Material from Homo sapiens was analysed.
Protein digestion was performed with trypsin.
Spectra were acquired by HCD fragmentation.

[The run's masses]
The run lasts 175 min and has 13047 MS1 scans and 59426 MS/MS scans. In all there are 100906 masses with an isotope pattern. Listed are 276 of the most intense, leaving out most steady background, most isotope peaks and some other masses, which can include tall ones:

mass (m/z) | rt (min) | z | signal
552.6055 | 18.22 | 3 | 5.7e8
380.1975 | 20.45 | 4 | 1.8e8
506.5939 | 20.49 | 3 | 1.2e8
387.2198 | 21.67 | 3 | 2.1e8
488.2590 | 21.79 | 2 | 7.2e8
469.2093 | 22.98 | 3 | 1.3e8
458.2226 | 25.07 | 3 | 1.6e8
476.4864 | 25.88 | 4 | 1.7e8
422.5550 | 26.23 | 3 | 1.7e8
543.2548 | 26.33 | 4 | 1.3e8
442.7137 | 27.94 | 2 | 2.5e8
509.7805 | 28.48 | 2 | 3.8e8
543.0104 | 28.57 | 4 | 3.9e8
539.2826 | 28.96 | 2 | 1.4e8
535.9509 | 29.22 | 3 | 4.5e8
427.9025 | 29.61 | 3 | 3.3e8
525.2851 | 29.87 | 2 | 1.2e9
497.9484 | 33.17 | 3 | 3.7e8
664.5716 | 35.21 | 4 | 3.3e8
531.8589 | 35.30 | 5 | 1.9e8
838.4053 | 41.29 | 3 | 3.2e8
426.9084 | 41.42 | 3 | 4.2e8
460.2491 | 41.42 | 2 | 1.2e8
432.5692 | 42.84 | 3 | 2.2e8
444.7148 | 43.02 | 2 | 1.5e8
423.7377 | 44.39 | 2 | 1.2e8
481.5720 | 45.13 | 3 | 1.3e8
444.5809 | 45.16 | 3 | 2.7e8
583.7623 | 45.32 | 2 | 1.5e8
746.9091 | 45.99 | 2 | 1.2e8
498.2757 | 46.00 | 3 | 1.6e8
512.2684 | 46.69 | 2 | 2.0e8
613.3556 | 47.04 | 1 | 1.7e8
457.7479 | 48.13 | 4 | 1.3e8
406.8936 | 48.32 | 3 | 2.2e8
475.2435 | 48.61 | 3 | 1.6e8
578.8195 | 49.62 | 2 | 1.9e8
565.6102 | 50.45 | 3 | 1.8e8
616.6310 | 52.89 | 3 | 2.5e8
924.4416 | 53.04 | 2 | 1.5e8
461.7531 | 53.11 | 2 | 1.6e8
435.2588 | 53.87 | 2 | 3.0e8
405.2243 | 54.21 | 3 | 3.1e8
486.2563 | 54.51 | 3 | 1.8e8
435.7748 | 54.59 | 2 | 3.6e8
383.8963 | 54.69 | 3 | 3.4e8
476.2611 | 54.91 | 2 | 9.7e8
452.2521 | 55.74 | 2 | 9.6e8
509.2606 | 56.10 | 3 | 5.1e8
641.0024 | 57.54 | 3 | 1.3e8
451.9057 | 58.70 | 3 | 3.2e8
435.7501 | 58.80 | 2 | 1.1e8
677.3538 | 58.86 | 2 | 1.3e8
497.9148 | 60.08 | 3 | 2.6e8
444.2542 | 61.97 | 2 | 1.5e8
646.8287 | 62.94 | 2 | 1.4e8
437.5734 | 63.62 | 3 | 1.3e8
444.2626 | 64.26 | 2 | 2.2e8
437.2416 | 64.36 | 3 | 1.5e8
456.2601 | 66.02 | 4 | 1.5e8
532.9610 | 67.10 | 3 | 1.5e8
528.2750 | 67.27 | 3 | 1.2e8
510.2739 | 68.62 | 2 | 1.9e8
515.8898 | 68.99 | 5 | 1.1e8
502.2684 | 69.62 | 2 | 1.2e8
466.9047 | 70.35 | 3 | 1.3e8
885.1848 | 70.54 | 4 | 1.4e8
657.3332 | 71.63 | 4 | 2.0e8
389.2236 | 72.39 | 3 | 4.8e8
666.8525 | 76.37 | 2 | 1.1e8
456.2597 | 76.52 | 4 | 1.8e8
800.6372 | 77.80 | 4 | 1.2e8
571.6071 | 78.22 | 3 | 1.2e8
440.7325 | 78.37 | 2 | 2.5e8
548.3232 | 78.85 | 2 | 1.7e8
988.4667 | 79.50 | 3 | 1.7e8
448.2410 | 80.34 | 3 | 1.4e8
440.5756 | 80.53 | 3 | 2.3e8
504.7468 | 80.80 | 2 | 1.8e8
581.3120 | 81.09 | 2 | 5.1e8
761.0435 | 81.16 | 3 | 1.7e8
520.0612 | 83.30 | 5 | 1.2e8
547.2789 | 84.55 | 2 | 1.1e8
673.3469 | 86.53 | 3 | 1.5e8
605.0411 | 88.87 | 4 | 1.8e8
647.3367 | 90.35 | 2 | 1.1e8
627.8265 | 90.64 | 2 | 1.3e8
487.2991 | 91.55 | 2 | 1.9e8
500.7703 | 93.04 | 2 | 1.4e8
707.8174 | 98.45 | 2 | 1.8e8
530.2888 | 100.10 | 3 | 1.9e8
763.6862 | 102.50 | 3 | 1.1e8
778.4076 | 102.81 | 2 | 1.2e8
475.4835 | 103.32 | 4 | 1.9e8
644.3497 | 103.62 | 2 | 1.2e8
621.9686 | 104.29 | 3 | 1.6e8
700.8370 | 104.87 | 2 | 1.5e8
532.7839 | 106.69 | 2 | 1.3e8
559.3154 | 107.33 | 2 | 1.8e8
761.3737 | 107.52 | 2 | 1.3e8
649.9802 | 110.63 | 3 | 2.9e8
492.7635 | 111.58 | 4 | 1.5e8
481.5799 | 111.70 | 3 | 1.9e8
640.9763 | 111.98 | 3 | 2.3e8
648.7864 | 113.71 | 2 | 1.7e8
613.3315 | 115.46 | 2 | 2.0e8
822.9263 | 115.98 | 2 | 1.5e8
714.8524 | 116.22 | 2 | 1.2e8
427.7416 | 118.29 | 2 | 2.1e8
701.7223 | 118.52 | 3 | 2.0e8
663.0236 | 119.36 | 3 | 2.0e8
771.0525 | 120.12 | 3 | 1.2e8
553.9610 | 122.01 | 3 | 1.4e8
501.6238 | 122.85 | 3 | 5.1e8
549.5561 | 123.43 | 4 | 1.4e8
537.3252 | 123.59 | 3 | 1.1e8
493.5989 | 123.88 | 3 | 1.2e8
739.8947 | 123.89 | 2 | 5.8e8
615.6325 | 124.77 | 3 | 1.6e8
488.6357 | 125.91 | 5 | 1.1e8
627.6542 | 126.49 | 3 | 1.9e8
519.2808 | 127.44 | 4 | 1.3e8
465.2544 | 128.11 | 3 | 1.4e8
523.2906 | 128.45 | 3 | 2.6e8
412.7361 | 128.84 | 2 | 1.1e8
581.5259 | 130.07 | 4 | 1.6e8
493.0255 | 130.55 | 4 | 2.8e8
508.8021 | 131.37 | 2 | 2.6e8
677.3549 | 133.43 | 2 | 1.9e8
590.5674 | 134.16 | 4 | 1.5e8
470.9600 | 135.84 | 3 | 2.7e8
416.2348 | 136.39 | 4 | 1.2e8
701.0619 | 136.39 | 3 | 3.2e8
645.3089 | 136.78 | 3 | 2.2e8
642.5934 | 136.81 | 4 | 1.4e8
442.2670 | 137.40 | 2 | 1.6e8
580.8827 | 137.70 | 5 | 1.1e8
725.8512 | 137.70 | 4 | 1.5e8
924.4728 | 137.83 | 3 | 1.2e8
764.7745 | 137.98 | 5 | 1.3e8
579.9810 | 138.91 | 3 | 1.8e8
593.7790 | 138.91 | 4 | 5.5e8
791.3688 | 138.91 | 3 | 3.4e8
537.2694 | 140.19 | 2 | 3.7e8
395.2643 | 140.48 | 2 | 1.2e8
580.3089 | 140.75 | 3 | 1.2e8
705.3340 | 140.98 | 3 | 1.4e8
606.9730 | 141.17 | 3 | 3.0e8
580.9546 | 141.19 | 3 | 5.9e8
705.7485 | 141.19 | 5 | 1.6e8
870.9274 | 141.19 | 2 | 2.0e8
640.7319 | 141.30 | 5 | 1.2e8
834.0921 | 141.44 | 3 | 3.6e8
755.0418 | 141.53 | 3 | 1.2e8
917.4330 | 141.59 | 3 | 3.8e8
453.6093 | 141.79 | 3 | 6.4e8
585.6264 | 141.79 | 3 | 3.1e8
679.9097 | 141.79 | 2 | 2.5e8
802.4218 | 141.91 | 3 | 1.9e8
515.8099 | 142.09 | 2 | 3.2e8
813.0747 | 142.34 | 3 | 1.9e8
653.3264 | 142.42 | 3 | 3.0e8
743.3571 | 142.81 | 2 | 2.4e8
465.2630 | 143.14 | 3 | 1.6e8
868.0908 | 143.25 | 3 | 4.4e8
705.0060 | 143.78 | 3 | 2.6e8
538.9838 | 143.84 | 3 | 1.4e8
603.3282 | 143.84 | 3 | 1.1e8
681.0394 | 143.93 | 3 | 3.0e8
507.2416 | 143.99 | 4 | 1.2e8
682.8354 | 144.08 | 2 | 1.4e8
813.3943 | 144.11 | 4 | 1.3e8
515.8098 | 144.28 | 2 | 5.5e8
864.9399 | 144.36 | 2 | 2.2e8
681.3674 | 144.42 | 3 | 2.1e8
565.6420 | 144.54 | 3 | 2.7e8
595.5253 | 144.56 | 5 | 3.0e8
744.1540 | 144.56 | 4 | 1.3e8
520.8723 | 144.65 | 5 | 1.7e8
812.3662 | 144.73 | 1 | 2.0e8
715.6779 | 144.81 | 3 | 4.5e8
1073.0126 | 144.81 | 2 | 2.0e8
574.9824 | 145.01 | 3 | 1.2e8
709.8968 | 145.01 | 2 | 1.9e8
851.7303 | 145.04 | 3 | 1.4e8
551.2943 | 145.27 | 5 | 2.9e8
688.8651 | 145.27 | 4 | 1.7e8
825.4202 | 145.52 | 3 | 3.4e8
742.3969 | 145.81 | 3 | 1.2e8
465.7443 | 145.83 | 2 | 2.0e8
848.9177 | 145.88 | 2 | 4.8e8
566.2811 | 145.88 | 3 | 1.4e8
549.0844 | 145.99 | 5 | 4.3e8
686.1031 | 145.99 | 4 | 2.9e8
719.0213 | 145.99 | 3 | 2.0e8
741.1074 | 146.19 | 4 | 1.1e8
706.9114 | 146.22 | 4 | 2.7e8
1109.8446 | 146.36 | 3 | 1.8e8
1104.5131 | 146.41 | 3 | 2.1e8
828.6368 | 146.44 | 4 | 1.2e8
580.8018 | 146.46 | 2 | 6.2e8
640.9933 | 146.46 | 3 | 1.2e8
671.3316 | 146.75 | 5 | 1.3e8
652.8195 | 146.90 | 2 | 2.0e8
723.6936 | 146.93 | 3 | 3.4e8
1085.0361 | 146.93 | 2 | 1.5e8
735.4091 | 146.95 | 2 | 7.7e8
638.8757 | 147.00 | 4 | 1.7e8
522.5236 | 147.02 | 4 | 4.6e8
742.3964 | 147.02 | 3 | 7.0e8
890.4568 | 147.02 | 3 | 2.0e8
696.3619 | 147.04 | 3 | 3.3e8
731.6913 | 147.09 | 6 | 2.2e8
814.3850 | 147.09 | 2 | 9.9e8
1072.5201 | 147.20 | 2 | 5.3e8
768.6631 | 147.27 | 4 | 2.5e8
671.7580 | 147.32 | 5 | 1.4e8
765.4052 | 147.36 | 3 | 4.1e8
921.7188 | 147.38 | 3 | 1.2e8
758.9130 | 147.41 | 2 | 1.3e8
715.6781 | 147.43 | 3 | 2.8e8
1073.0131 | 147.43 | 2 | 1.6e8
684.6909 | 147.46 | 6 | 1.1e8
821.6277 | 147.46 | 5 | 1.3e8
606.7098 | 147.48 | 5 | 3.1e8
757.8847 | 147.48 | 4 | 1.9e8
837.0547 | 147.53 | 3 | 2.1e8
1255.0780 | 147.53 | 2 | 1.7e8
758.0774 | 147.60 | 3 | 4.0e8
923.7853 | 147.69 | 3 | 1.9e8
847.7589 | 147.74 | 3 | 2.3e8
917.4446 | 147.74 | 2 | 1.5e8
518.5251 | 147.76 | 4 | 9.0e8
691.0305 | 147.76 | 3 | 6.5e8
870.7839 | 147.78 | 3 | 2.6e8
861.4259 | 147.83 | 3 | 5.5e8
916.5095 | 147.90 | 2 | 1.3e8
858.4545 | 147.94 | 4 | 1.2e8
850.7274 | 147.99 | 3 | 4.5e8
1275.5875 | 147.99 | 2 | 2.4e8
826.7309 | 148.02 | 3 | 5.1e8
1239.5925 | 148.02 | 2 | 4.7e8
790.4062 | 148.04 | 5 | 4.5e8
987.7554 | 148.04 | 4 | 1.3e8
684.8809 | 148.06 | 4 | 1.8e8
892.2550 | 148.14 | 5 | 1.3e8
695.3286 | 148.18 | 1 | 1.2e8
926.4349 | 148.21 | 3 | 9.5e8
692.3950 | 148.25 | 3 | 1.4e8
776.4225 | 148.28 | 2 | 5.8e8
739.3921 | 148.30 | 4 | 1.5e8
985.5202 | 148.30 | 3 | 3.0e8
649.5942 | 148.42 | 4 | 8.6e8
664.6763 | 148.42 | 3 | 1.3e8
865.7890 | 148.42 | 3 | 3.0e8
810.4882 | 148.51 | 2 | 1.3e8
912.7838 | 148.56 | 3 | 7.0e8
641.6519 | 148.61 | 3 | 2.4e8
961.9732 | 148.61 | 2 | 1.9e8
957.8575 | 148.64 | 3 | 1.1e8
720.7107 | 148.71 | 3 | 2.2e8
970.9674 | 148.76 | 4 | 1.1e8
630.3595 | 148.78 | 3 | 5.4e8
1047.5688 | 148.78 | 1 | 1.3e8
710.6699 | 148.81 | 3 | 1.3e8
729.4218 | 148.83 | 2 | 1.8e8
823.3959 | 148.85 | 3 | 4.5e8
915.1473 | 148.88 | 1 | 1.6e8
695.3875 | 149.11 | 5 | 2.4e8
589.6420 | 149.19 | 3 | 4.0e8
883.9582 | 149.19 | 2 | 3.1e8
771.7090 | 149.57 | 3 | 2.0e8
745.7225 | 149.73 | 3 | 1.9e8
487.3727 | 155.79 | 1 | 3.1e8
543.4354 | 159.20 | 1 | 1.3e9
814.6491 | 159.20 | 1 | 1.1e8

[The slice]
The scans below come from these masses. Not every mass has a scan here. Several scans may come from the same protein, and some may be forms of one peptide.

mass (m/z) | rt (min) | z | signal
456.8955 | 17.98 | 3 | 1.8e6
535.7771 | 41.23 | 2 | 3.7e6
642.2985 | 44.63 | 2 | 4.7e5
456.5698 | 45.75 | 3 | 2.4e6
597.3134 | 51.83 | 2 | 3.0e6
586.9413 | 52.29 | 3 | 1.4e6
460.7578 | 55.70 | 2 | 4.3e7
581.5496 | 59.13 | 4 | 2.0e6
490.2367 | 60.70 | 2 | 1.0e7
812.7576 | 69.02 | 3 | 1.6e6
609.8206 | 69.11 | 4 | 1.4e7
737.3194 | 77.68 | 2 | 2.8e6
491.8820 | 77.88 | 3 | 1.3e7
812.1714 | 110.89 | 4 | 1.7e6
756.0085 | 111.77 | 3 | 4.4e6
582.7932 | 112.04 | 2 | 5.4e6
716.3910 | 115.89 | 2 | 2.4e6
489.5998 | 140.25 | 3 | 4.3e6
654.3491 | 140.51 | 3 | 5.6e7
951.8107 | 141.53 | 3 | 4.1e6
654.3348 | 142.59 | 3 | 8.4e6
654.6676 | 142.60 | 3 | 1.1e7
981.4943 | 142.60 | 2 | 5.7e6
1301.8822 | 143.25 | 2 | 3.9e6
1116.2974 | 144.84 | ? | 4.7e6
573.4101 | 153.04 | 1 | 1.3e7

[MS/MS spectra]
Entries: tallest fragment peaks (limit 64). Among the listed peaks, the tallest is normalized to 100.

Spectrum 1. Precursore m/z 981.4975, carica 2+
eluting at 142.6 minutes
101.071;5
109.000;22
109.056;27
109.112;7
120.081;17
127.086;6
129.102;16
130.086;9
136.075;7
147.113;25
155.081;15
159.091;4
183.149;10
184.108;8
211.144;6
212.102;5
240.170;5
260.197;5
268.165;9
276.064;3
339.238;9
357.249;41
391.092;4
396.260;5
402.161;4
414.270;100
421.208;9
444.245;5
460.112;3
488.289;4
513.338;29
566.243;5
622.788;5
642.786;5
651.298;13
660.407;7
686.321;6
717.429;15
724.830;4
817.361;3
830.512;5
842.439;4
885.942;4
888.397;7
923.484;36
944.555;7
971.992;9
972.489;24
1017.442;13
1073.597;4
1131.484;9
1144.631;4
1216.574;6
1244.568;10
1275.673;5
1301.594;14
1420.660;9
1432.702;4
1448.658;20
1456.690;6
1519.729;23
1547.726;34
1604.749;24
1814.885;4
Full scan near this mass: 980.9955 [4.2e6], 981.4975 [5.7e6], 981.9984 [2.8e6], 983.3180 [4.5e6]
Proposed sequence: DSQAQRMAENLGFVGPLK as its M+1 isotope
Confidence: 99%
Annotated peaks:
101.071,imm. Q
120.081,imm. F
127.086,internal GP-CO
129.102,y1-H2O
130.086,y1-NH3
147.113,y1
155.081,internal GP
183.149,internal PL-CO
211.144,internal PL
260.197,y2
268.165,internal GPL
339.238,y3-H2O
357.249,y3
396.260,y4-H2O
402.161,b4
414.270,y4
513.338,y5
566.243,b10^2
622.788,b11^2
642.786,b12-NH3^2
651.298,b12^2
660.407,y6
686.321,b6
717.429,y7
724.830,b13^2
817.361,b7
830.512,y8
888.397,b8
923.484,y17^2
944.555,y9
971.992,precursor-H2O^2
972.489,precursor-NH3^2
1017.442,b9
1073.597,y10
1131.484,b10
1144.631,y11
1216.574,a11
1244.568,b11
1275.673,y12
1301.594,b12
1420.660,a13
1448.658,b13
1519.729,a14
1547.726,b14
1604.749,b15
1814.885,b17

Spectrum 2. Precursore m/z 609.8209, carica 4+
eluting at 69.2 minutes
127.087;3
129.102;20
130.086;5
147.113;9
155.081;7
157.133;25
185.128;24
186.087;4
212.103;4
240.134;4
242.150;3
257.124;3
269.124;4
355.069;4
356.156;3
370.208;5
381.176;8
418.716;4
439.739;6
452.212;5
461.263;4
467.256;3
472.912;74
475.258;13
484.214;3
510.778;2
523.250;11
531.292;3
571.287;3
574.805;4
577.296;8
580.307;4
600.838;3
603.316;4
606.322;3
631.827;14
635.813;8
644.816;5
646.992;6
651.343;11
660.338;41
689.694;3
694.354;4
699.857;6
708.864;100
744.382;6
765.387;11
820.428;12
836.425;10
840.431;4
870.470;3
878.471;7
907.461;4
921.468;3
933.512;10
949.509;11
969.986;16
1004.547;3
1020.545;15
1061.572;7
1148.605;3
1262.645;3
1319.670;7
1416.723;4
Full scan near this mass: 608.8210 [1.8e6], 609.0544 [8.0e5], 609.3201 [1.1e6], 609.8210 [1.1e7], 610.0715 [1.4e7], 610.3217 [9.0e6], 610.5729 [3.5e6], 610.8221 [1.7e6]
Proposed sequence: LAGQKPPADAAPGGGSGALSRPGFEK
Confidence: 99%
Annotated peaks:
127.087,internal PG-CO
129.102,y1-H2O
130.086,y1-NH3
147.113,y1
155.081,internal PG
157.133,a2
185.128,b2
186.087,internal GQ
212.103,internal PGG
240.134,internal AAP
242.150,b3
257.124,internal AGQ
269.124,internal PGGG
356.156,internal PGGGS
370.208,b4
381.176,internal PPAD
439.739,b9^2
452.212,internal PPADA
467.256,y8^2
472.912,y15^3
475.258,b10^2
510.778,b11^2
523.250,internal PPADAA
531.292,y10^2
574.805,y11^2
577.296,y5
603.316,y12^2
631.827,y13^2
646.992,y21^3
660.338,y14^2
689.694,y22^3
699.857,y15-H2O^2
708.864,y15^2
744.382,y16^2
820.428,y7
878.471,b9
933.512,y8
949.509,b10
969.986,y21^2
1004.547,y9
1020.545,b11
1061.572,y10
1148.605,y11
1262.645,y13
1319.670,y14
1416.723,y15

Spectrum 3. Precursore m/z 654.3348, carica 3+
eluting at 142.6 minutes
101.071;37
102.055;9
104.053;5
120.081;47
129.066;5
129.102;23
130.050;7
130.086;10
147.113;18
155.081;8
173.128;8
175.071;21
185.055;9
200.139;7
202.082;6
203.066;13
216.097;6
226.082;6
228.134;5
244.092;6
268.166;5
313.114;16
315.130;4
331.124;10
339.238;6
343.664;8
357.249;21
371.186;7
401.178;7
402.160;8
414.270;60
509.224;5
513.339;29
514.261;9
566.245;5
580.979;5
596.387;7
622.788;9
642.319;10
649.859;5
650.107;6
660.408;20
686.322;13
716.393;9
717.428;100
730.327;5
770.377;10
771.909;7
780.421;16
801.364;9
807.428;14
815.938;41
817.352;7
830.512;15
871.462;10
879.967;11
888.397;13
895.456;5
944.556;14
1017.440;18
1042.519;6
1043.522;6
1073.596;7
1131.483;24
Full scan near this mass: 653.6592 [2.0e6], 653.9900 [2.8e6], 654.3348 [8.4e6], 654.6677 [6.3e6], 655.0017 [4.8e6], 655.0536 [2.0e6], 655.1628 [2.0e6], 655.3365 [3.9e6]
Proposed sequence: DSQAQRMAENLGFVGPLK
Confidence: 99%
Annotated peaks:
101.071,imm. Q
102.055,imm. E
104.053,imm. M
120.081,imm. F
129.102,y1-H2O
130.086,y1-NH3
147.113,y1
155.081,internal GP
175.071,a2
185.055,b2-H2O
200.139,internal NL-CO
203.066,b2
216.097,internal SQ
226.082,internal EN-H2O
228.134,internal NL
244.092,internal EN
268.166,internal GPL
313.114,b3-H2O
315.130,internal AEN
331.124,b3
339.238,y3-H2O
343.664,b6^2
357.249,y3
402.160,b4
414.270,y4
509.224,b9^2
513.339,y5
566.245,b10^2
622.788,b11^2
660.408,y6
686.322,b6
716.393,y13^2
717.428,y7
771.909,y14-NH3^2
780.421,y14^2
807.428,y15-NH3^2
815.938,y15^2
830.512,y8
871.462,y16-NH3^2
879.967,y16^2
888.397,b8
944.556,y9
1017.440,b9
1073.596,y10
1131.483,b10

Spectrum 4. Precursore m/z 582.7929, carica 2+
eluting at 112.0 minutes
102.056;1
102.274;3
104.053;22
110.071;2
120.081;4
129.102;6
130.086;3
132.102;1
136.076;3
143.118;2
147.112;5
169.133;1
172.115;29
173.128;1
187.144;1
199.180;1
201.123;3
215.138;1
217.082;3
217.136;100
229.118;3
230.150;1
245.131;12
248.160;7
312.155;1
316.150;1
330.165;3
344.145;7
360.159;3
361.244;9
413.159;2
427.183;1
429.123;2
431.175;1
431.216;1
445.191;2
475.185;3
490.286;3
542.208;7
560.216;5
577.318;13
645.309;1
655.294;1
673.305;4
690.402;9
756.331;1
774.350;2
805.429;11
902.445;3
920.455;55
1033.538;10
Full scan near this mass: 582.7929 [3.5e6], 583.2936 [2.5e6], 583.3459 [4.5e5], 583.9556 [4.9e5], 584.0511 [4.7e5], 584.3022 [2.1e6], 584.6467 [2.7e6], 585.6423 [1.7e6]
Proposed sequence: MIDDISELTK
Confidence: 99%
Annotated peaks:
102.056,imm. E
104.053,imm. M
129.102,y1-H2O
130.086,y1-NH3
147.112,y1
173.128,internal IS-CO
187.144,internal LT-CO
201.123,internal IS
215.138,internal LT
217.082,internal SE
217.136,a2
229.118,internal ID
230.150,y2-H2O
245.131,b2
248.160,y2
312.155,internal ISE-H2O
316.150,internal DIS
330.165,internal ISE
344.145,internal IDD
360.159,b3
361.244,y3
431.175,internal DDIS
431.216,internal SELT
445.191,internal DISE
475.185,b4
490.286,y4
577.318,y5
690.402,y6
805.429,y7
902.445,y8-H2O
920.455,y8
1033.538,y9

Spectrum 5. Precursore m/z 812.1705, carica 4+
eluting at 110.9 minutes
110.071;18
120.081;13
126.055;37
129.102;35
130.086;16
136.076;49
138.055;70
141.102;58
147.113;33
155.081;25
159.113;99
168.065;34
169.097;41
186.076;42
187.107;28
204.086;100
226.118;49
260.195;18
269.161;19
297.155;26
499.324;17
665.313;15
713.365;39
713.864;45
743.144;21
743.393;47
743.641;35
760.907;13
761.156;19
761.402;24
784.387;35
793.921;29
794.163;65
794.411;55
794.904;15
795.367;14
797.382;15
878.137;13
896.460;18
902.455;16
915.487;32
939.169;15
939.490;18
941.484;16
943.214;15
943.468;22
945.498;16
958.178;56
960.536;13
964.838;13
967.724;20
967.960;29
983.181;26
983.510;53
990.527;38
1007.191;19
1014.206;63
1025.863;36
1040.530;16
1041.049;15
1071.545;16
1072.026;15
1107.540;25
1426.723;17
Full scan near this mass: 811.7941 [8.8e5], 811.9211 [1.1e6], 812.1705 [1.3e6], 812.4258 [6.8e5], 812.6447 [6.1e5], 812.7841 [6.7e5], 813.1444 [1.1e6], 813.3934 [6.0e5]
Proposed sequence: no confident match

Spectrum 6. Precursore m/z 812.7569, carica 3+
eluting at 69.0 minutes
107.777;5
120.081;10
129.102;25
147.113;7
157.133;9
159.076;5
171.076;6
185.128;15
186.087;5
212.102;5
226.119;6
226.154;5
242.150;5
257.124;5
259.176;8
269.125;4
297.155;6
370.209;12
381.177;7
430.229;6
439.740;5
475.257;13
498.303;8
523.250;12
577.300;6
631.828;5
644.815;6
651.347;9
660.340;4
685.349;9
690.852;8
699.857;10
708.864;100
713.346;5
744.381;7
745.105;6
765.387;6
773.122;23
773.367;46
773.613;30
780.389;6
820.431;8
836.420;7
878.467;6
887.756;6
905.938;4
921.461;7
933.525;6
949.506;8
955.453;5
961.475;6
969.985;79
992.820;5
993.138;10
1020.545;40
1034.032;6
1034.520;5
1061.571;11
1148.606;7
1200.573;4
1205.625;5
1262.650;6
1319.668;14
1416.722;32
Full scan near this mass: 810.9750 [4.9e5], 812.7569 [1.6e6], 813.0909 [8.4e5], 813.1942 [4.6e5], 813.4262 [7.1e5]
Same neutral mass as scan 2, at another charge and at about the same time. Shared peaks include scan 2's y13, y13^2, y14, y14^2, y15, y15^2, y16^2 and y21^2.
Proposed sequence: LAGQKPPADAAPGGGSGALSRPGFEK
Confidence: 99%
Annotated peaks:
120.081,imm. F
129.102,y1-H2O
147.113,y1
157.133,a2
185.128,b2
186.087,internal GQ
212.102,internal PGG
226.119,internal APG
226.154,internal KP
242.150,b3
257.124,internal AGQ
269.125,internal PGGG
297.155,internal AAPG
370.209,b4
381.177,internal PPAD
439.740,b9^2
475.257,b10^2
498.303,b5
523.250,internal PPADAA
577.300,y5
631.828,y13^2
660.340,y14^2
699.857,y15-H2O^2
708.864,y15^2
744.381,y16^2
820.431,y7
878.467,b9
921.461,y20^2
949.506,b10
961.475,y21-NH3^2
969.985,y21^2
1020.545,b11
1034.032,y22^2
1061.571,y10
1148.606,y11
1205.625,y12
1262.650,y13
1319.668,y14
1416.722,y15

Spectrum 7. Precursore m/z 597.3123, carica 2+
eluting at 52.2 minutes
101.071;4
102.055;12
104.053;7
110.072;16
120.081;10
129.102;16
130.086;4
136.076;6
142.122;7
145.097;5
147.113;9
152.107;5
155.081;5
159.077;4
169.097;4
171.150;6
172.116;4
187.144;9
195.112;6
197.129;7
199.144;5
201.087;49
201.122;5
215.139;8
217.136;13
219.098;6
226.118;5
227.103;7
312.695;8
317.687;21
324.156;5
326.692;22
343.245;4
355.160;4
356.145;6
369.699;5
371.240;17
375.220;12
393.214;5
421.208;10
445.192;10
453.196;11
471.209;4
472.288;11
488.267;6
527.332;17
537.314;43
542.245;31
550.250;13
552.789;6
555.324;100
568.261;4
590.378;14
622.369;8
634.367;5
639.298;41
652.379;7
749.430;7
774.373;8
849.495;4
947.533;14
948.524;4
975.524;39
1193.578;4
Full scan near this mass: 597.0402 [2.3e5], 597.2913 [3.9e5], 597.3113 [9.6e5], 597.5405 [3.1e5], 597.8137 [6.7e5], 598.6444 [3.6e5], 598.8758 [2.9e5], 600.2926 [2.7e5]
Proposed sequence: RTLPSPPPEEA
Confidence: 99%
Annotated peaks:
102.055,imm. E
187.144,internal TL-CO
195.112,internal PP
197.129,internal TL-H2O
201.087,y2-H2O
215.139,internal TL
219.098,y2
227.103,internal PE
317.687,b6-H2O^2
324.156,internal PPE
326.692,b6^2
343.245,a3
356.145,internal PEE
371.240,b3
375.220,b7^2
421.208,internal PPPE
445.192,y4
453.196,internal PPEE
488.267,b9^2
527.332,a5
537.314,b5-H2O
542.245,y5
550.250,internal PPPEE
552.789,b10^2
555.324,b5
634.367,b6-H2O
639.298,y6
652.379,b6
749.430,b7
947.533,a9
975.524,b9

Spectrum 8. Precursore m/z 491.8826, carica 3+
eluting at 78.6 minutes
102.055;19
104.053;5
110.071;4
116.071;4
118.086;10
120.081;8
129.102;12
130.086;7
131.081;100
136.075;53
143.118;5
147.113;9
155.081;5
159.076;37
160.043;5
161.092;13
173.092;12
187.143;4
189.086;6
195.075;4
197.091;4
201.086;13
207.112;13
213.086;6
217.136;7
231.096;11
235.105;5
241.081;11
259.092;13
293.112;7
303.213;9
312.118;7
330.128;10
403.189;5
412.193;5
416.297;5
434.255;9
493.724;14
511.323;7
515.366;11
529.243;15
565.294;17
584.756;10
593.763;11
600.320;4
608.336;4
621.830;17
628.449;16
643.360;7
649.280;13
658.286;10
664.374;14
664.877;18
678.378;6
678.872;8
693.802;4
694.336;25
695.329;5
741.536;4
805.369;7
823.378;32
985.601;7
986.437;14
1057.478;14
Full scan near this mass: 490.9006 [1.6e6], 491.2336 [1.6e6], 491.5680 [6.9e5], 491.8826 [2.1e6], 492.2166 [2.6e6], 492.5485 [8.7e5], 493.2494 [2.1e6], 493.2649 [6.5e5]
Proposed sequence: SAEEAYEEMMRK
Confidence: 99%
Annotated peaks:
102.055,imm. E
104.053,imm. M
129.102,y1-H2O
130.086,y1-NH3
131.081,a2
136.075,imm. Y
147.113,y1
159.076,b2
173.092,internal AE-CO
201.086,internal AE
207.112,internal AY-CO
231.096,internal EE-CO
235.105,internal AY
241.081,internal EE-H2O
259.092,internal EE
293.112,internal YE
303.213,y2
312.118,internal AEE-H2O
330.128,internal AEE
403.189,y6-H2O^2
412.193,y6^2
434.255,y3
493.724,y7^2
529.243,y8^2
565.294,y4
584.756,y9-H2O^2
593.763,y9^2
649.280,y10-H2O^2
658.286,y10^2
693.802,y11^2
694.336,y5
805.369,y6-H2O
823.378,y6
986.437,y7
1057.478,y8

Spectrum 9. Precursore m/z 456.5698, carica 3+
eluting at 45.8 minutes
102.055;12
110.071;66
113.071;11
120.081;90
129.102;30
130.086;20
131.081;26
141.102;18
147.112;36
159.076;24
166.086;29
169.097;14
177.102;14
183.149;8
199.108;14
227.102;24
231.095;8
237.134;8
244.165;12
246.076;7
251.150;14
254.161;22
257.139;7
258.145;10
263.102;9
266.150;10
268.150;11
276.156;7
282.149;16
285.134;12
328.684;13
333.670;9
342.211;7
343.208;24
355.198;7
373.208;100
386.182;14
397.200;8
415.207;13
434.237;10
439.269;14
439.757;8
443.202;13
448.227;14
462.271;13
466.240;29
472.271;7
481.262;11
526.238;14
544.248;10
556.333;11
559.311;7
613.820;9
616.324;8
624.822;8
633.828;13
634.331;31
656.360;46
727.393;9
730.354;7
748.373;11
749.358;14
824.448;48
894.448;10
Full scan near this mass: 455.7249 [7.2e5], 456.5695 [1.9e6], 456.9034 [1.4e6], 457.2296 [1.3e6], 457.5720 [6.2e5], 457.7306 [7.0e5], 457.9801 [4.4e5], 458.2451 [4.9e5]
Proposed sequence: TGTFHPAPSVPEK
Confidence: 99%
Annotated peaks:
102.055,imm. E
110.071,imm. H
120.081,imm. F
129.102,y1-H2O
130.086,y1-NH3
131.081,a2
141.102,internal PA-CO
147.112,y1
159.076,b2
169.097,internal PA
199.108,internal PE-CO
227.102,internal PE
257.139,internal FH-CO
258.145,y2-H2O
266.150,internal PAP
276.156,y2
285.134,internal FH
328.684,y6^2
355.198,y3-H2O
373.208,y3
386.182,internal TFH
443.202,internal GTFH
472.271,y4
481.262,y9^2
526.238,b5-H2O
544.248,b5
559.311,y5
624.822,y12-H2O^2
633.828,y12^2
656.360,y6
727.393,y7
824.448,y8

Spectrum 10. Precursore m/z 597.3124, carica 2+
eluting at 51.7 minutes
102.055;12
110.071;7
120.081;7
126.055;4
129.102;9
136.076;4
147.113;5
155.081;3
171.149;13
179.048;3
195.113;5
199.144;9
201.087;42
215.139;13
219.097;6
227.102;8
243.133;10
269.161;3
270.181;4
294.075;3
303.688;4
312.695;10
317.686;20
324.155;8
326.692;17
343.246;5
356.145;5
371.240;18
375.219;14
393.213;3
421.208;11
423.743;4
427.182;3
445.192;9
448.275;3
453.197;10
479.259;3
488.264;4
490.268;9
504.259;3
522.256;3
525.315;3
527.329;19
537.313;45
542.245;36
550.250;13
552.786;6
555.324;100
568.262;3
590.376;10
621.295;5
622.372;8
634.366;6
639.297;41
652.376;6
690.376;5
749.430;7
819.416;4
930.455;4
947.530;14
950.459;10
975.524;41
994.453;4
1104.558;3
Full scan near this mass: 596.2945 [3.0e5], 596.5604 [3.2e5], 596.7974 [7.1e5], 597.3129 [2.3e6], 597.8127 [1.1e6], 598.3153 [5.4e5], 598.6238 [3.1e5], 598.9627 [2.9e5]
Same precursor as scan 7. Shared peaks include scan 7's b7^2, b9, b9^2, b10^2, y2, y4, y5 and y6.
Proposed sequence: RTLPSPPPEEA
Confidence: 99%
Annotated peaks:
102.055,imm. E
195.113,internal PP
201.087,y2-H2O
215.139,internal TL
219.097,y2
227.102,internal PE
269.161,b5-H2O^2
317.686,b6-H2O^2
324.155,internal PPE
326.692,b6^2
343.246,a3
356.145,internal PEE
371.240,b3
375.219,b7^2
421.208,internal PPPE
423.743,b8^2
427.182,y4-H2O
445.192,y4
453.197,internal PPEE
479.259,b9-H2O^2
488.264,b9^2
527.329,a5
537.313,b5-H2O
542.245,y5
550.250,internal PPPEE
552.786,b10^2
555.324,b5
634.366,b6-H2O
639.297,y6
652.376,b6
749.430,b7
947.530,a9
975.524,b9
1104.558,b10

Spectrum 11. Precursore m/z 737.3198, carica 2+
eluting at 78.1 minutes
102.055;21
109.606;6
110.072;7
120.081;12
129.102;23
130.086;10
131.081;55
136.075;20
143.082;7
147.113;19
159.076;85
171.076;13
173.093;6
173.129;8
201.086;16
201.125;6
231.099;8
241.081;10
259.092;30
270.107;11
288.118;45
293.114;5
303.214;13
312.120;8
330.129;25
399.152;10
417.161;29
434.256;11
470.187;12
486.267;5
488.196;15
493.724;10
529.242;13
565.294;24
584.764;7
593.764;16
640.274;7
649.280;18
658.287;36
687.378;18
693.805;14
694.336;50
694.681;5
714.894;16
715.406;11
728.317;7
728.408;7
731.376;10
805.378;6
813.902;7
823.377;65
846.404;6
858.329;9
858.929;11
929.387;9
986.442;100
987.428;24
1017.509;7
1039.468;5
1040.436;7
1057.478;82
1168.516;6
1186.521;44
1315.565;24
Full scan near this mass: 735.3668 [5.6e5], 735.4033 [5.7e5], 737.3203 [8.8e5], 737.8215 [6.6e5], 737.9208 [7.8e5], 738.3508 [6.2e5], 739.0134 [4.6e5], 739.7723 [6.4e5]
Same neutral mass as scan 8, in a different charge state and at about the same time. The peaks in common include scan 8's y6, y7, y7^2, y8, y8^2, y9^2, y10^2 and y11^2.
Proposed sequence: SAEEAYEEMMRK
Confidence: 99%
Annotated peaks:
102.055,imm. E
129.102,y1-H2O
130.086,y1-NH3
131.081,a2
136.075,imm. Y
147.113,y1
159.076,b2
173.093,internal AE-CO
201.086,internal AE
231.099,internal EE-CO
241.081,internal EE-H2O
259.092,internal EE
270.107,b3-H2O
288.118,b3
293.114,internal YE
303.214,y2
312.120,internal AEE-H2O
330.129,internal AEE
399.152,b4-H2O
417.161,b4
434.256,y3
470.187,b5-H2O
488.196,b5
493.724,y7^2
529.242,y8^2
565.294,y4
584.764,y9-H2O^2
593.764,y9^2
649.280,y10-H2O^2
658.287,y10^2
693.805,y11^2
694.336,y5
728.317,precursor-H2O^2
823.377,y6
986.442,y7
1039.468,y8-H2O
1057.478,y8
1168.516,y9-H2O
1186.521,y9
1315.565,y10

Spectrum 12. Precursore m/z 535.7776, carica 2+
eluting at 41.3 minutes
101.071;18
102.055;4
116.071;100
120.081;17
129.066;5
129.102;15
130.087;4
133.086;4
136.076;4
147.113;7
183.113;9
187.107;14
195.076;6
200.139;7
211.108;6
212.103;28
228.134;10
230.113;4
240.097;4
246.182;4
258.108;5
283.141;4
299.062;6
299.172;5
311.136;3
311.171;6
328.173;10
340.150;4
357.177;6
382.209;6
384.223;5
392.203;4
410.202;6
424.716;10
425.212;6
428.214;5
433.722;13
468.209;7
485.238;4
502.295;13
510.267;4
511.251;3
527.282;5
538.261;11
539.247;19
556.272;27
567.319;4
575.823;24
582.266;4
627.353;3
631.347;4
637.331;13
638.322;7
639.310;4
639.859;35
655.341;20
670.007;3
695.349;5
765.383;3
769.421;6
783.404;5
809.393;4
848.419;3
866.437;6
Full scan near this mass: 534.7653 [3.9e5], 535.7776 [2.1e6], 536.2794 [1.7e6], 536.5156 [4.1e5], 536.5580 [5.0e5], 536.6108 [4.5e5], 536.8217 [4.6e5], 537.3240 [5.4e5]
Proposed sequence: QVEQAVQTAP
Confidence: 99%
Annotated peaks:
101.071,a1
102.055,imm. E
116.071,y1
187.107,y2
200.139,a2
211.108,b2-NH3
212.103,internal QT-H2O
228.134,b2
230.113,internal QT
240.097,internal EQ-H2O
258.108,internal EQ
299.172,internal QAV
340.150,b3-NH3
357.177,b3
428.214,internal VEQA
468.209,b4-NH3
485.238,b4
538.261,b5-H2O
539.247,b5-NH3
556.272,b5
637.331,b6-H2O
638.322,b6-NH3
655.341,b6
765.383,b7-H2O
783.404,b7
866.437,b8-H2O

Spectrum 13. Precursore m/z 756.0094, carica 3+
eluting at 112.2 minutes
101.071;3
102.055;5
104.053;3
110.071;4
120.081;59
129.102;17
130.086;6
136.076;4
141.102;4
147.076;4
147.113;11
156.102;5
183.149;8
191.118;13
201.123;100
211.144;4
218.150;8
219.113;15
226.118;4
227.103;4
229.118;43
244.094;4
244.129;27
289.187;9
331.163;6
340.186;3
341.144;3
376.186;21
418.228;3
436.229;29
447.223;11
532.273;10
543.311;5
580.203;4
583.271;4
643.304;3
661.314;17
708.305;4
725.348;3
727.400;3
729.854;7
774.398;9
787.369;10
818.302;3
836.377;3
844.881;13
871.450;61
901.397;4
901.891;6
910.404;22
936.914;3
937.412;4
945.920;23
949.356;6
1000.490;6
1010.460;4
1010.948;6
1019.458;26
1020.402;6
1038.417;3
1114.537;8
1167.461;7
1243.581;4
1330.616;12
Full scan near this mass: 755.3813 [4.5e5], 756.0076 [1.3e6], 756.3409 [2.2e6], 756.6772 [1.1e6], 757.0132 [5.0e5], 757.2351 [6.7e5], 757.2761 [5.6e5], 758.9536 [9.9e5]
Proposed sequence: DIFAMDDKSENEPIENEAAK
Confidence: 99%
Annotated peaks:
102.055,imm. E
104.053,imm. M
120.081,imm. F
129.102,y1-H2O
130.086,y1-NH3
147.113,y1
183.149,internal PI-CO
191.118,internal FA-CO
201.123,a2
211.144,internal PI
218.150,y2
219.113,internal FA
227.103,internal EP
229.118,b2
244.094,internal EN
244.129,internal DK
289.187,y3
331.163,y6^2
340.186,internal EPI
341.144,internal NEP
376.186,b3
418.228,y4
436.229,y8^2
447.223,b4
532.273,y5
583.271,internal PIENE
643.304,y6-H2O
661.314,y6
729.854,y13^2
774.398,y7
787.369,y14^2
836.377,y15-NH3^2
844.881,y15^2
871.450,y8
901.397,y16-H2O^2
901.891,y16-NH3^2
910.404,y16^2
936.914,y17-H2O^2
937.412,y17-NH3^2
945.920,y17^2
1000.490,y9
1010.460,y18-H2O^2
1010.948,y18-NH3^2
1019.458,y18^2
1114.537,y10
1243.581,y11
1330.616,y12

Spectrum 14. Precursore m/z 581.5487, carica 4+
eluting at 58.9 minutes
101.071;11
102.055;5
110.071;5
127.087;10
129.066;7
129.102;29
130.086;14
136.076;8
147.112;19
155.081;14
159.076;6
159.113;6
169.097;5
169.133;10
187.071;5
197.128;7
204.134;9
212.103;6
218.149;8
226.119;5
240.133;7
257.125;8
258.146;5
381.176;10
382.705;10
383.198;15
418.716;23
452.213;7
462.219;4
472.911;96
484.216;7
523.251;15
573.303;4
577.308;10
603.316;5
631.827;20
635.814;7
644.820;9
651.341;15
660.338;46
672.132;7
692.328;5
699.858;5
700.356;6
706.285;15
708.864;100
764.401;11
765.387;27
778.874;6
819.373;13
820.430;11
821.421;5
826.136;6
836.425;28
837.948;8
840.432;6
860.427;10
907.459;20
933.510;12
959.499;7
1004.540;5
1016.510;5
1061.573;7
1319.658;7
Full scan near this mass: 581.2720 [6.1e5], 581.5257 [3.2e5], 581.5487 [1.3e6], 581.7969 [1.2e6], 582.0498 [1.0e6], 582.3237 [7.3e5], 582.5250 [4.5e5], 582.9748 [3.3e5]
Against scan 6, the neutral mass is about 113.08 Da lighter. Recurring here: scan 6's y1, y7, y10, y13^2, y14^2 and y15^2. Moved by the same mass, divided by the ion's charge: scan 6's b3 to 129.066 (b2 here), b4 to 257.125 (b3 here), b9 to 765.387 (b8 here), b9^2 to 383.198 (b8^2 here), b10 to 836.425 (b9 here).
Proposed sequence: AGQKPPADAAPGGGSGALSRPGFEK
Confidence: 99%
Annotated peaks:
101.071,a2
102.055,imm. E
127.087,internal PG-CO
129.066,b2
129.102,y1-H2O
130.086,y1-NH3
147.112,y1
155.081,internal PG
159.076,internal AD-CO
169.097,internal PA
187.071,internal AD
212.103,internal PGG
226.119,internal APG
240.133,internal AAP
257.125,b3
258.146,y2-H2O
381.176,internal PPAD
383.198,b8^2
418.716,b9^2
452.213,internal PPADA
472.911,y15^3
523.251,internal PPADAA
603.316,y12^2
631.827,y13^2
660.338,y14^2
699.858,y15-H2O^2
700.356,y15-NH3^2
708.864,y15^2
765.387,b8
820.430,y7
836.425,b9
907.459,b10
933.510,y8
1061.573,y10

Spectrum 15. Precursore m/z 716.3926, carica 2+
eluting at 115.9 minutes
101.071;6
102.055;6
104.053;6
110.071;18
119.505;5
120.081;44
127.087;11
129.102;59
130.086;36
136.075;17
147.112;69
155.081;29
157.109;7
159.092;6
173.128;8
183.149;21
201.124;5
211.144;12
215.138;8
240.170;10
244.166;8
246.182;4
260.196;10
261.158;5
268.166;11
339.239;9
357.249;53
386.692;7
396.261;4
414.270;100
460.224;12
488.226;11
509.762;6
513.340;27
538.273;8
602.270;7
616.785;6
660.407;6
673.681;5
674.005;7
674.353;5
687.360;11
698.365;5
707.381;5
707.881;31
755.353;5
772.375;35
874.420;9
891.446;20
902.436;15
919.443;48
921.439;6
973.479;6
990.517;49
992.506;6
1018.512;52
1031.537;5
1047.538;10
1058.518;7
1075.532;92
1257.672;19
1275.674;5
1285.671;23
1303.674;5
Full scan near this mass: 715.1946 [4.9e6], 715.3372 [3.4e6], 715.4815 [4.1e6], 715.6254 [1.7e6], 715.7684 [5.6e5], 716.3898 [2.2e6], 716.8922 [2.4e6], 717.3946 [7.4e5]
Compared with scan 3, this peptide measures about 529.21 Da lighter. Shared peaks include scan 3's y1, y3, y4, y5 and y6. Moved by the same mass: that scan's b9 to 488.226 (b4 here), b10 to 602.270 (b5 here).
Proposed sequence: RMAENLGFVGPLK
Confidence: 99%
Annotated peaks:
102.055,imm. E
104.053,imm. M
120.081,imm. F
127.087,internal GP-CO
129.102,y1-H2O
130.086,y1-NH3
147.112,y1
155.081,internal GP
183.149,internal PL-CO
211.144,internal PL
260.196,y2
268.166,internal GPL
339.239,y3-H2O
357.249,y3
386.692,b7^2
396.261,y4-H2O
414.270,y4
460.224,b8^2
488.226,b4
509.762,b9^2
513.340,y5
538.273,b10^2
602.270,b5
660.407,y6
707.381,precursor-H2O^2
707.881,precursor-NH3^2
755.353,b7-NH3
772.375,b7
891.446,a8
919.443,b8
990.517,a9
1018.512,b9
1047.538,a10
1075.532,b10
1257.672,y12-H2O
1275.674,y12
1285.671,b12

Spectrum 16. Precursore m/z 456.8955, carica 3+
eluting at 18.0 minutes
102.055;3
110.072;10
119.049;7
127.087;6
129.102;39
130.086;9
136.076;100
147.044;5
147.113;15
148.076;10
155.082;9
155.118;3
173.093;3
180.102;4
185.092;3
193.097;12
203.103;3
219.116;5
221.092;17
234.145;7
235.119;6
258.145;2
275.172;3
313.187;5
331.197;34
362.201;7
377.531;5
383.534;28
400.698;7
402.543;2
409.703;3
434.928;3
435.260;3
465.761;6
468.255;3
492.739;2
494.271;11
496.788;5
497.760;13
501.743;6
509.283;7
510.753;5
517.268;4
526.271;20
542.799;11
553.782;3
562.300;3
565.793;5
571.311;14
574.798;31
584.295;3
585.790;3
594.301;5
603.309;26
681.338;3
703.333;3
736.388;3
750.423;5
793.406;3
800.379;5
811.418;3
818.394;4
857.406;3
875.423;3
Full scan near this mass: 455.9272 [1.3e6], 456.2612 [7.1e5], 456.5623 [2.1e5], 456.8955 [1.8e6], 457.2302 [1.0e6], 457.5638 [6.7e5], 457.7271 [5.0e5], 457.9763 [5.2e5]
Proposed sequence: YGPGPM(ox)GPKHPSK
Confidence: 99%
Annotated peaks:
110.072,imm. H
127.087,internal GP-CO
129.102,y1-H2O
130.086,y1-NH3
136.076,imm. Y
147.113,y1
155.082,internal GP
185.092,internal PS
193.097,a2
221.092,b2
234.145,y2
235.119,internal HP
313.187,y3-H2O
331.197,y3
383.534,y11^3
402.543,y12^3
465.761,y9-CH4SO^2
468.255,y4
494.271,y10-CH4SO^2
497.760,y9^2
517.268,y10-H2O^2
526.271,y10^2
542.799,y11-CH4SO^2
565.793,y11-H2O^2
571.311,y12-CH4SO^2
574.798,y11^2
594.301,y12-H2O^2
603.309,y12^2
750.423,y7

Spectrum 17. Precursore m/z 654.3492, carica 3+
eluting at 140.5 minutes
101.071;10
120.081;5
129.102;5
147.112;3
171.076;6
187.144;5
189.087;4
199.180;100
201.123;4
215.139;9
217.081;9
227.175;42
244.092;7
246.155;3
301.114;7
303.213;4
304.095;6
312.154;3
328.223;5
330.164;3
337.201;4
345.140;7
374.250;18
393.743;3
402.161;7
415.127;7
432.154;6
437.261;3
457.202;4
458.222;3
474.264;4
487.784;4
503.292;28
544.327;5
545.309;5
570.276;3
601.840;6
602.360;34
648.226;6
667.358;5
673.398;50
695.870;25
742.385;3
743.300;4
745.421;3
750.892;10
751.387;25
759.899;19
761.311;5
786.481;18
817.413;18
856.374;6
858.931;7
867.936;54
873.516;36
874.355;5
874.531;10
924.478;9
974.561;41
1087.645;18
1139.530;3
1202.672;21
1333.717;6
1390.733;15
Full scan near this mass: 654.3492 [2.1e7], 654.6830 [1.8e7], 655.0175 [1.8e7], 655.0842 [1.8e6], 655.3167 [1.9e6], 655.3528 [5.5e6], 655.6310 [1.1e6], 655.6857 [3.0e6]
Proposed sequence: ILTDQGMDLTSLAVEARK
Confidence: 99%
Annotated peaks:
101.071,imm. Q
129.102,y1-H2O
147.112,y1
171.076,internal TS-H2O
187.144,internal LT-CO
189.087,internal TS
199.180,a2
201.123,internal SL
215.139,internal LT
217.081,internal TD
227.175,b2
244.092,internal DQ
301.114,internal DQG
303.213,y2
304.095,internal GMD
312.154,internal LTD-H2O
328.223,b3
330.164,internal LTD
337.201,y6^2
345.140,internal TDQ
374.250,y3
393.743,y7^2
402.161,internal TDQG
432.154,internal DQGM
437.261,y8^2
458.222,internal LTDQ
487.784,y9^2
503.292,y4
544.327,y10^2
601.840,y11^2
602.360,y5
667.358,y12^2
673.398,y6
695.870,y13^2
750.892,y14-H2O^2
751.387,y14-NH3^2
759.899,y14^2
786.481,y7
817.413,y15^2
858.931,y16-H2O^2
867.936,y16^2
873.516,y8
924.478,y17^2
974.561,y9
1087.645,y10
1202.672,y11
1333.717,y12
1390.733,y13

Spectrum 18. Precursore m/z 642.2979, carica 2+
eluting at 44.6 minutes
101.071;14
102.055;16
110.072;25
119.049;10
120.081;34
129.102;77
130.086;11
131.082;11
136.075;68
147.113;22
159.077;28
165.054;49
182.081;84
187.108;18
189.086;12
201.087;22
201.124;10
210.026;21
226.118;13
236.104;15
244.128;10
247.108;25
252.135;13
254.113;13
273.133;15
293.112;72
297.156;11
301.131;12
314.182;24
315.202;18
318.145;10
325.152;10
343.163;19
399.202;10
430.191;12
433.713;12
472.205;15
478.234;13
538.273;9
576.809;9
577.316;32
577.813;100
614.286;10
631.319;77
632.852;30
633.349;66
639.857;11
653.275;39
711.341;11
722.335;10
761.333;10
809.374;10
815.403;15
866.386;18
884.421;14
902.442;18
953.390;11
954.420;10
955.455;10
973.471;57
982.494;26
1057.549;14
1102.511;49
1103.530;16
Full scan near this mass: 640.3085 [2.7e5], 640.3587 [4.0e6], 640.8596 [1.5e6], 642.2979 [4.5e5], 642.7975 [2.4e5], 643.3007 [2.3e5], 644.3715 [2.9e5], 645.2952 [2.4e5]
Proposed sequence: KGQPGYPSSAEY
Confidence: 99%
Annotated peaks:
101.071,imm. Q
102.055,imm. E
136.075,imm. Y
182.081,y1
293.112,y2-H2O
297.156,b3-NH3
314.182,b3
318.145,internal PGY
343.163,internal PSSA
399.202,b8-H2O^2
472.205,internal PSSAE
478.234,b10-H2O^2
614.286,b6-NH3
631.319,b6
653.275,y6
711.341,b7-NH3
815.403,b8
884.421,b9-H2O
902.442,b9
955.455,b10-H2O
973.471,b10
1102.511,b11

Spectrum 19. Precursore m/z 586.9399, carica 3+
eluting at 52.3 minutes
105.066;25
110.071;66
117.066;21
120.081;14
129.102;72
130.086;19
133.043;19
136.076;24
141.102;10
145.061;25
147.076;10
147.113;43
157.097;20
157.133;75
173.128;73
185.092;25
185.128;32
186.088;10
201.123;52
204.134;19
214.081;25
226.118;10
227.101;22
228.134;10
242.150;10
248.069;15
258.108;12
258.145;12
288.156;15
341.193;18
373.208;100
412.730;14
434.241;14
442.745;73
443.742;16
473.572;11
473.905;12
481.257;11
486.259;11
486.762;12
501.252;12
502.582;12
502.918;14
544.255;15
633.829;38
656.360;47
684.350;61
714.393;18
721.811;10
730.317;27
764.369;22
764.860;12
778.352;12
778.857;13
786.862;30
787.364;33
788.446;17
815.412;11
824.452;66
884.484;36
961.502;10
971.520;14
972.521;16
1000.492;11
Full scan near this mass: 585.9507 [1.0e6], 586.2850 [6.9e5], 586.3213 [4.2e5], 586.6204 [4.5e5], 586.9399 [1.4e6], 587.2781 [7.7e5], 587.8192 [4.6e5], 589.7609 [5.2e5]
Against scan 9, this peptide measures about 391.11 Da heavier. Shared peaks include that scan's y1, y3, y6, y8, y9^2 and y12^2.
Proposed sequence: GSSC(cam)TGTFHPAPSVPEK
Confidence: 99%
Annotated peaks:
110.071,imm. H
117.066,a2
120.081,imm. F
129.102,y1-H2O
130.086,y1-NH3
133.043,imm. C(cam)
145.061,b2
147.113,y1
214.081,b3-H2O
258.145,y2-H2O
373.208,y3
412.730,y8^2
481.257,y9^2
633.829,y12^2
656.360,y6
684.350,y13^2
764.369,y14^2
824.452,y8
961.502,y9

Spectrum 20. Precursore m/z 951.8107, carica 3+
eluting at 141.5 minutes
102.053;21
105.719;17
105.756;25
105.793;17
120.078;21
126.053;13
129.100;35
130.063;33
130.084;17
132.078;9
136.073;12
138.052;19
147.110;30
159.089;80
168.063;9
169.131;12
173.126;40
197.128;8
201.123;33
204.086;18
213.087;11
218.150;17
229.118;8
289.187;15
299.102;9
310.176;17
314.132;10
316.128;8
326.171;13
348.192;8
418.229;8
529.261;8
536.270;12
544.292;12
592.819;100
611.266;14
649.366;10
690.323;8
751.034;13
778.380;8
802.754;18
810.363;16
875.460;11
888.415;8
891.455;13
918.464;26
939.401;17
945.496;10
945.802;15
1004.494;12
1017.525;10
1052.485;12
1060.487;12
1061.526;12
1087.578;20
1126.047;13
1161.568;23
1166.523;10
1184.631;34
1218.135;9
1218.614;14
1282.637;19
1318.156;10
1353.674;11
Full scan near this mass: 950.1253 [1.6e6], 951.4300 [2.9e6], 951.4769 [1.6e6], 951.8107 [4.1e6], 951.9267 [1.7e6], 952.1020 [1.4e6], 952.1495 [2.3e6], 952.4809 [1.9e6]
Proposed sequence: LMSDNGVRVQRFFVADTANEALEAAK as its M+1 isotope
Confidence: 90%
Annotated peaks:
120.078,imm. F
147.110,y1
201.123,y2-NH3
218.150,y2
289.187,y3
418.229,y4
918.464,b16^2
945.496,precursor-H2O^3
945.802,precursor-NH3^3
1004.494,b18^2
1017.525,y10
1061.526,b19^2
1126.047,b20^2
1161.568,b21^2
1218.135,b22^2
1282.637,b23^2
1318.156,b24^2
1353.674,b25^2

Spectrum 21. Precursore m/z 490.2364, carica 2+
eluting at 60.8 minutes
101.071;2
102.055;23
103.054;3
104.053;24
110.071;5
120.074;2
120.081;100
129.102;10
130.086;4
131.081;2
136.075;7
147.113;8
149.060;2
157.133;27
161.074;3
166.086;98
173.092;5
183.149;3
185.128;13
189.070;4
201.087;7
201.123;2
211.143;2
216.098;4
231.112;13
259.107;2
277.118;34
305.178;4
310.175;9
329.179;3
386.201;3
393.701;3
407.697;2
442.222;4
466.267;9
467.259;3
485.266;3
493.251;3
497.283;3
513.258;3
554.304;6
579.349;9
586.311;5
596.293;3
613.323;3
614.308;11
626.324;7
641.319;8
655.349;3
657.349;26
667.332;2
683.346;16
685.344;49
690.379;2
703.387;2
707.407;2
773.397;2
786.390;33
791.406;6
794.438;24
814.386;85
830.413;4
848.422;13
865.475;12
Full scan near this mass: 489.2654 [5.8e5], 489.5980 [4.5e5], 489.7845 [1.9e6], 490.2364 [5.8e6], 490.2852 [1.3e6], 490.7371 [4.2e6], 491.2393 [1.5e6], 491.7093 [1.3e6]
Proposed sequence: MGPRATAEF
Confidence: 99%
Annotated peaks:
102.055,imm. E
104.053,imm. M
120.081,imm. F
161.074,a2
166.086,y1
173.092,internal AT
189.070,b2
201.087,internal AE
277.118,y2-H2O
407.697,b8^2
442.222,b4
485.266,a5
497.283,internal PRATA
513.258,b5
586.311,a6
596.293,b6-H2O
614.308,b6
626.324,internal PRATAE
657.349,a7
667.332,b7-H2O
685.344,b7
773.397,y7-H2O
786.390,a8
791.406,y7
814.386,b8
830.413,y8-H2O
848.422,y8

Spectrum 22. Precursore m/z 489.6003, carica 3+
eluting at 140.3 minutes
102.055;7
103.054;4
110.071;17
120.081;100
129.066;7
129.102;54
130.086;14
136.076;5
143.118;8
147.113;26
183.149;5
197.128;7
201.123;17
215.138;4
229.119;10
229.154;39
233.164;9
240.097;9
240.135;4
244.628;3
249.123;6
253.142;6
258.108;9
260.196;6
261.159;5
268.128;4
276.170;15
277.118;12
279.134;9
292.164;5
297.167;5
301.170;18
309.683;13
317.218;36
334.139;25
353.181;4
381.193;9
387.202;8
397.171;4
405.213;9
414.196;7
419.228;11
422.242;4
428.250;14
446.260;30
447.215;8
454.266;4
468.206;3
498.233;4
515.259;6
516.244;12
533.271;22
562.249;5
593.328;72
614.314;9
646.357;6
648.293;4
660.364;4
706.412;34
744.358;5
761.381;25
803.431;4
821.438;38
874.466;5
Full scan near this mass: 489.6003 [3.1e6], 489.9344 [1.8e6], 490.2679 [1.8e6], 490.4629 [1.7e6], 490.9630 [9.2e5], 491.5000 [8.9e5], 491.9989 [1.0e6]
Proposed sequence: FKEQIDIFEGIK
Confidence: 99%
Annotated peaks:
102.055,imm. E
120.081,imm. F
129.102,y1-H2O
130.086,y1-NH3
147.113,y1
201.123,internal ID-CO
229.119,internal ID
233.164,internal IF-CO
240.097,internal EQ-H2O
249.123,internal FE-CO
258.108,internal EQ
260.196,y2
261.159,internal IF
276.170,b2
277.118,internal FE
297.167,y5^2
317.218,y3
334.139,internal FEG
381.193,b6^2
387.202,b3-H2O
405.213,b3
428.250,y4-H2O
446.260,y4
515.259,b4-H2O
516.244,b4-NH3
533.271,b4
593.328,y5
646.357,b5
660.364,y11^2
706.412,y6
744.358,b6-NH3
761.381,b6
803.431,y7-H2O
821.438,y7
874.466,b7

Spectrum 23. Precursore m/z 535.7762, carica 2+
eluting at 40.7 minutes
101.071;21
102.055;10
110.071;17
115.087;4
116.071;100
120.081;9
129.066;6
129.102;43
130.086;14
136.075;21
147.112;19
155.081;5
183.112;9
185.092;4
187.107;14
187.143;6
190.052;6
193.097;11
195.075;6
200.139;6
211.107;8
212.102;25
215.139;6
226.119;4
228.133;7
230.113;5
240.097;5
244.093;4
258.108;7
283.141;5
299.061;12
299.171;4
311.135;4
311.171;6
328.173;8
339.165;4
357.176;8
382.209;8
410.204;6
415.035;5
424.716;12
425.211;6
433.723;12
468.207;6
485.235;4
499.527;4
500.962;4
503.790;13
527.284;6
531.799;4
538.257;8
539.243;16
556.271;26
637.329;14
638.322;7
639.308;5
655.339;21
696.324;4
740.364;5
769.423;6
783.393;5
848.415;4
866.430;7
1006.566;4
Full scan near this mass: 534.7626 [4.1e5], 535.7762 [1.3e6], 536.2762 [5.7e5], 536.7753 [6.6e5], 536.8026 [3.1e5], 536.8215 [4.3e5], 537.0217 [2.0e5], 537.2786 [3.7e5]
The same precursor as scan 12. The peaks in common include scan 12's b2, b3, b4, b5, b6, b7, y1 and y2.
Proposed sequence: QVEQAVQTAP
Confidence: 99%
Annotated peaks:
101.071,a1
102.055,imm. E
116.071,y1
187.107,y2
200.139,a2
211.107,b2-NH3
212.102,internal QT-H2O
228.133,b2
230.113,internal QT
240.097,internal EQ-H2O
258.108,internal EQ
299.171,internal QAV
339.165,b3-H2O
357.176,b3
468.207,b4-NH3
485.235,b4
538.257,b5-H2O
539.243,b5-NH3
556.271,b5
637.329,b6-H2O
655.339,b6
783.393,b7
866.430,b8-H2O

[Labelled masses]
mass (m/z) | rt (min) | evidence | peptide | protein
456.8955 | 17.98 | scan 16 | YGPGPM(ox)GPKHPSK | BSN
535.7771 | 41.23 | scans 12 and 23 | QVEQAVQTAP | BSN
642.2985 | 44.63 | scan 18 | KGQPGYPSSAEY | BSN
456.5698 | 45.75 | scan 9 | TGTFHPAPSVPEK | BSN
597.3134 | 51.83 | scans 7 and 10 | RTLPSPPPEEA | BSN
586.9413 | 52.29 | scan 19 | GSSC(cam)TGTFHPAPSVPEK | BSN
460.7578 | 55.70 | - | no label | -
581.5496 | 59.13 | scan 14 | AGQKPPADAAPGGGSGALSRPGFEK | BSN
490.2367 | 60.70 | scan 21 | MGPRATAEF | BSN
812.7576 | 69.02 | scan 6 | LAGQKPPADAAPGGGSGALSRPGFEK | BSN
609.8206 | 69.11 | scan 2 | LAGQKPPADAAPGGGSGALSRPGFEK | BSN
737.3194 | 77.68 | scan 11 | SAEEAYEEMMRK | BSN
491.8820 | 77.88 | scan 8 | SAEEAYEEMMRK | BSN
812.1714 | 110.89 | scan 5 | no label | -
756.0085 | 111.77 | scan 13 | DIFAMDDKSENEPIENEAAK | SUCLG2
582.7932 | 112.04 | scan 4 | MIDDISELTK | BSN
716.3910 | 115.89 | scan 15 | RMAENLGFVGPLK | SUCLG2
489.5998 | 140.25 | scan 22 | FKEQIDIFEGIK | SUCLG2
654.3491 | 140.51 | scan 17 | ILTDQGMDLTSLAVEARK | BSN
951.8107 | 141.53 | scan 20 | LMSDNGVRVQRFFVADTANEALEAAK as its M+1 isotope | SUCLG2
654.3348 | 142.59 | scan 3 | DSQAQRMAENLGFVGPLK | SUCLG2
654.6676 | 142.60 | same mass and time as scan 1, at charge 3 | DSQAQRMAENLGFVGPLK as its M+1 isotope | SUCLG2
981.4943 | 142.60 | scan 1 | DSQAQRMAENLGFVGPLK as its M+1 isotope | SUCLG2
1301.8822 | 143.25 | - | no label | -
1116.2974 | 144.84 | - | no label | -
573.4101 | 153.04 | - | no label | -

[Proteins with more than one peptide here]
- Scans 1, 3, 13, 15, 20 and 22: 5 peptides of Succinate--CoA ligase [GDP-forming] subunit beta, mitochondrial (SUCLG2, Q96I99). These scans cover residues 48-73, 189-218 and 272-291 of its 432 residues.
- Scans 2, 4, 6, 7, 8, 9, 10, 11, 12, 14, 16, 17, 18, 19, 21 and 23: 12 peptides of Protein bassoon (BSN, Q9UPA5). These scans cover residues 1183-1194, 1496-1504, 1678-1695, 1776-1785, 1910-1926, 2331-2356, 2895-2905, 3233-3242, 3334-3346 and 3694-3705 of its 3926 residues.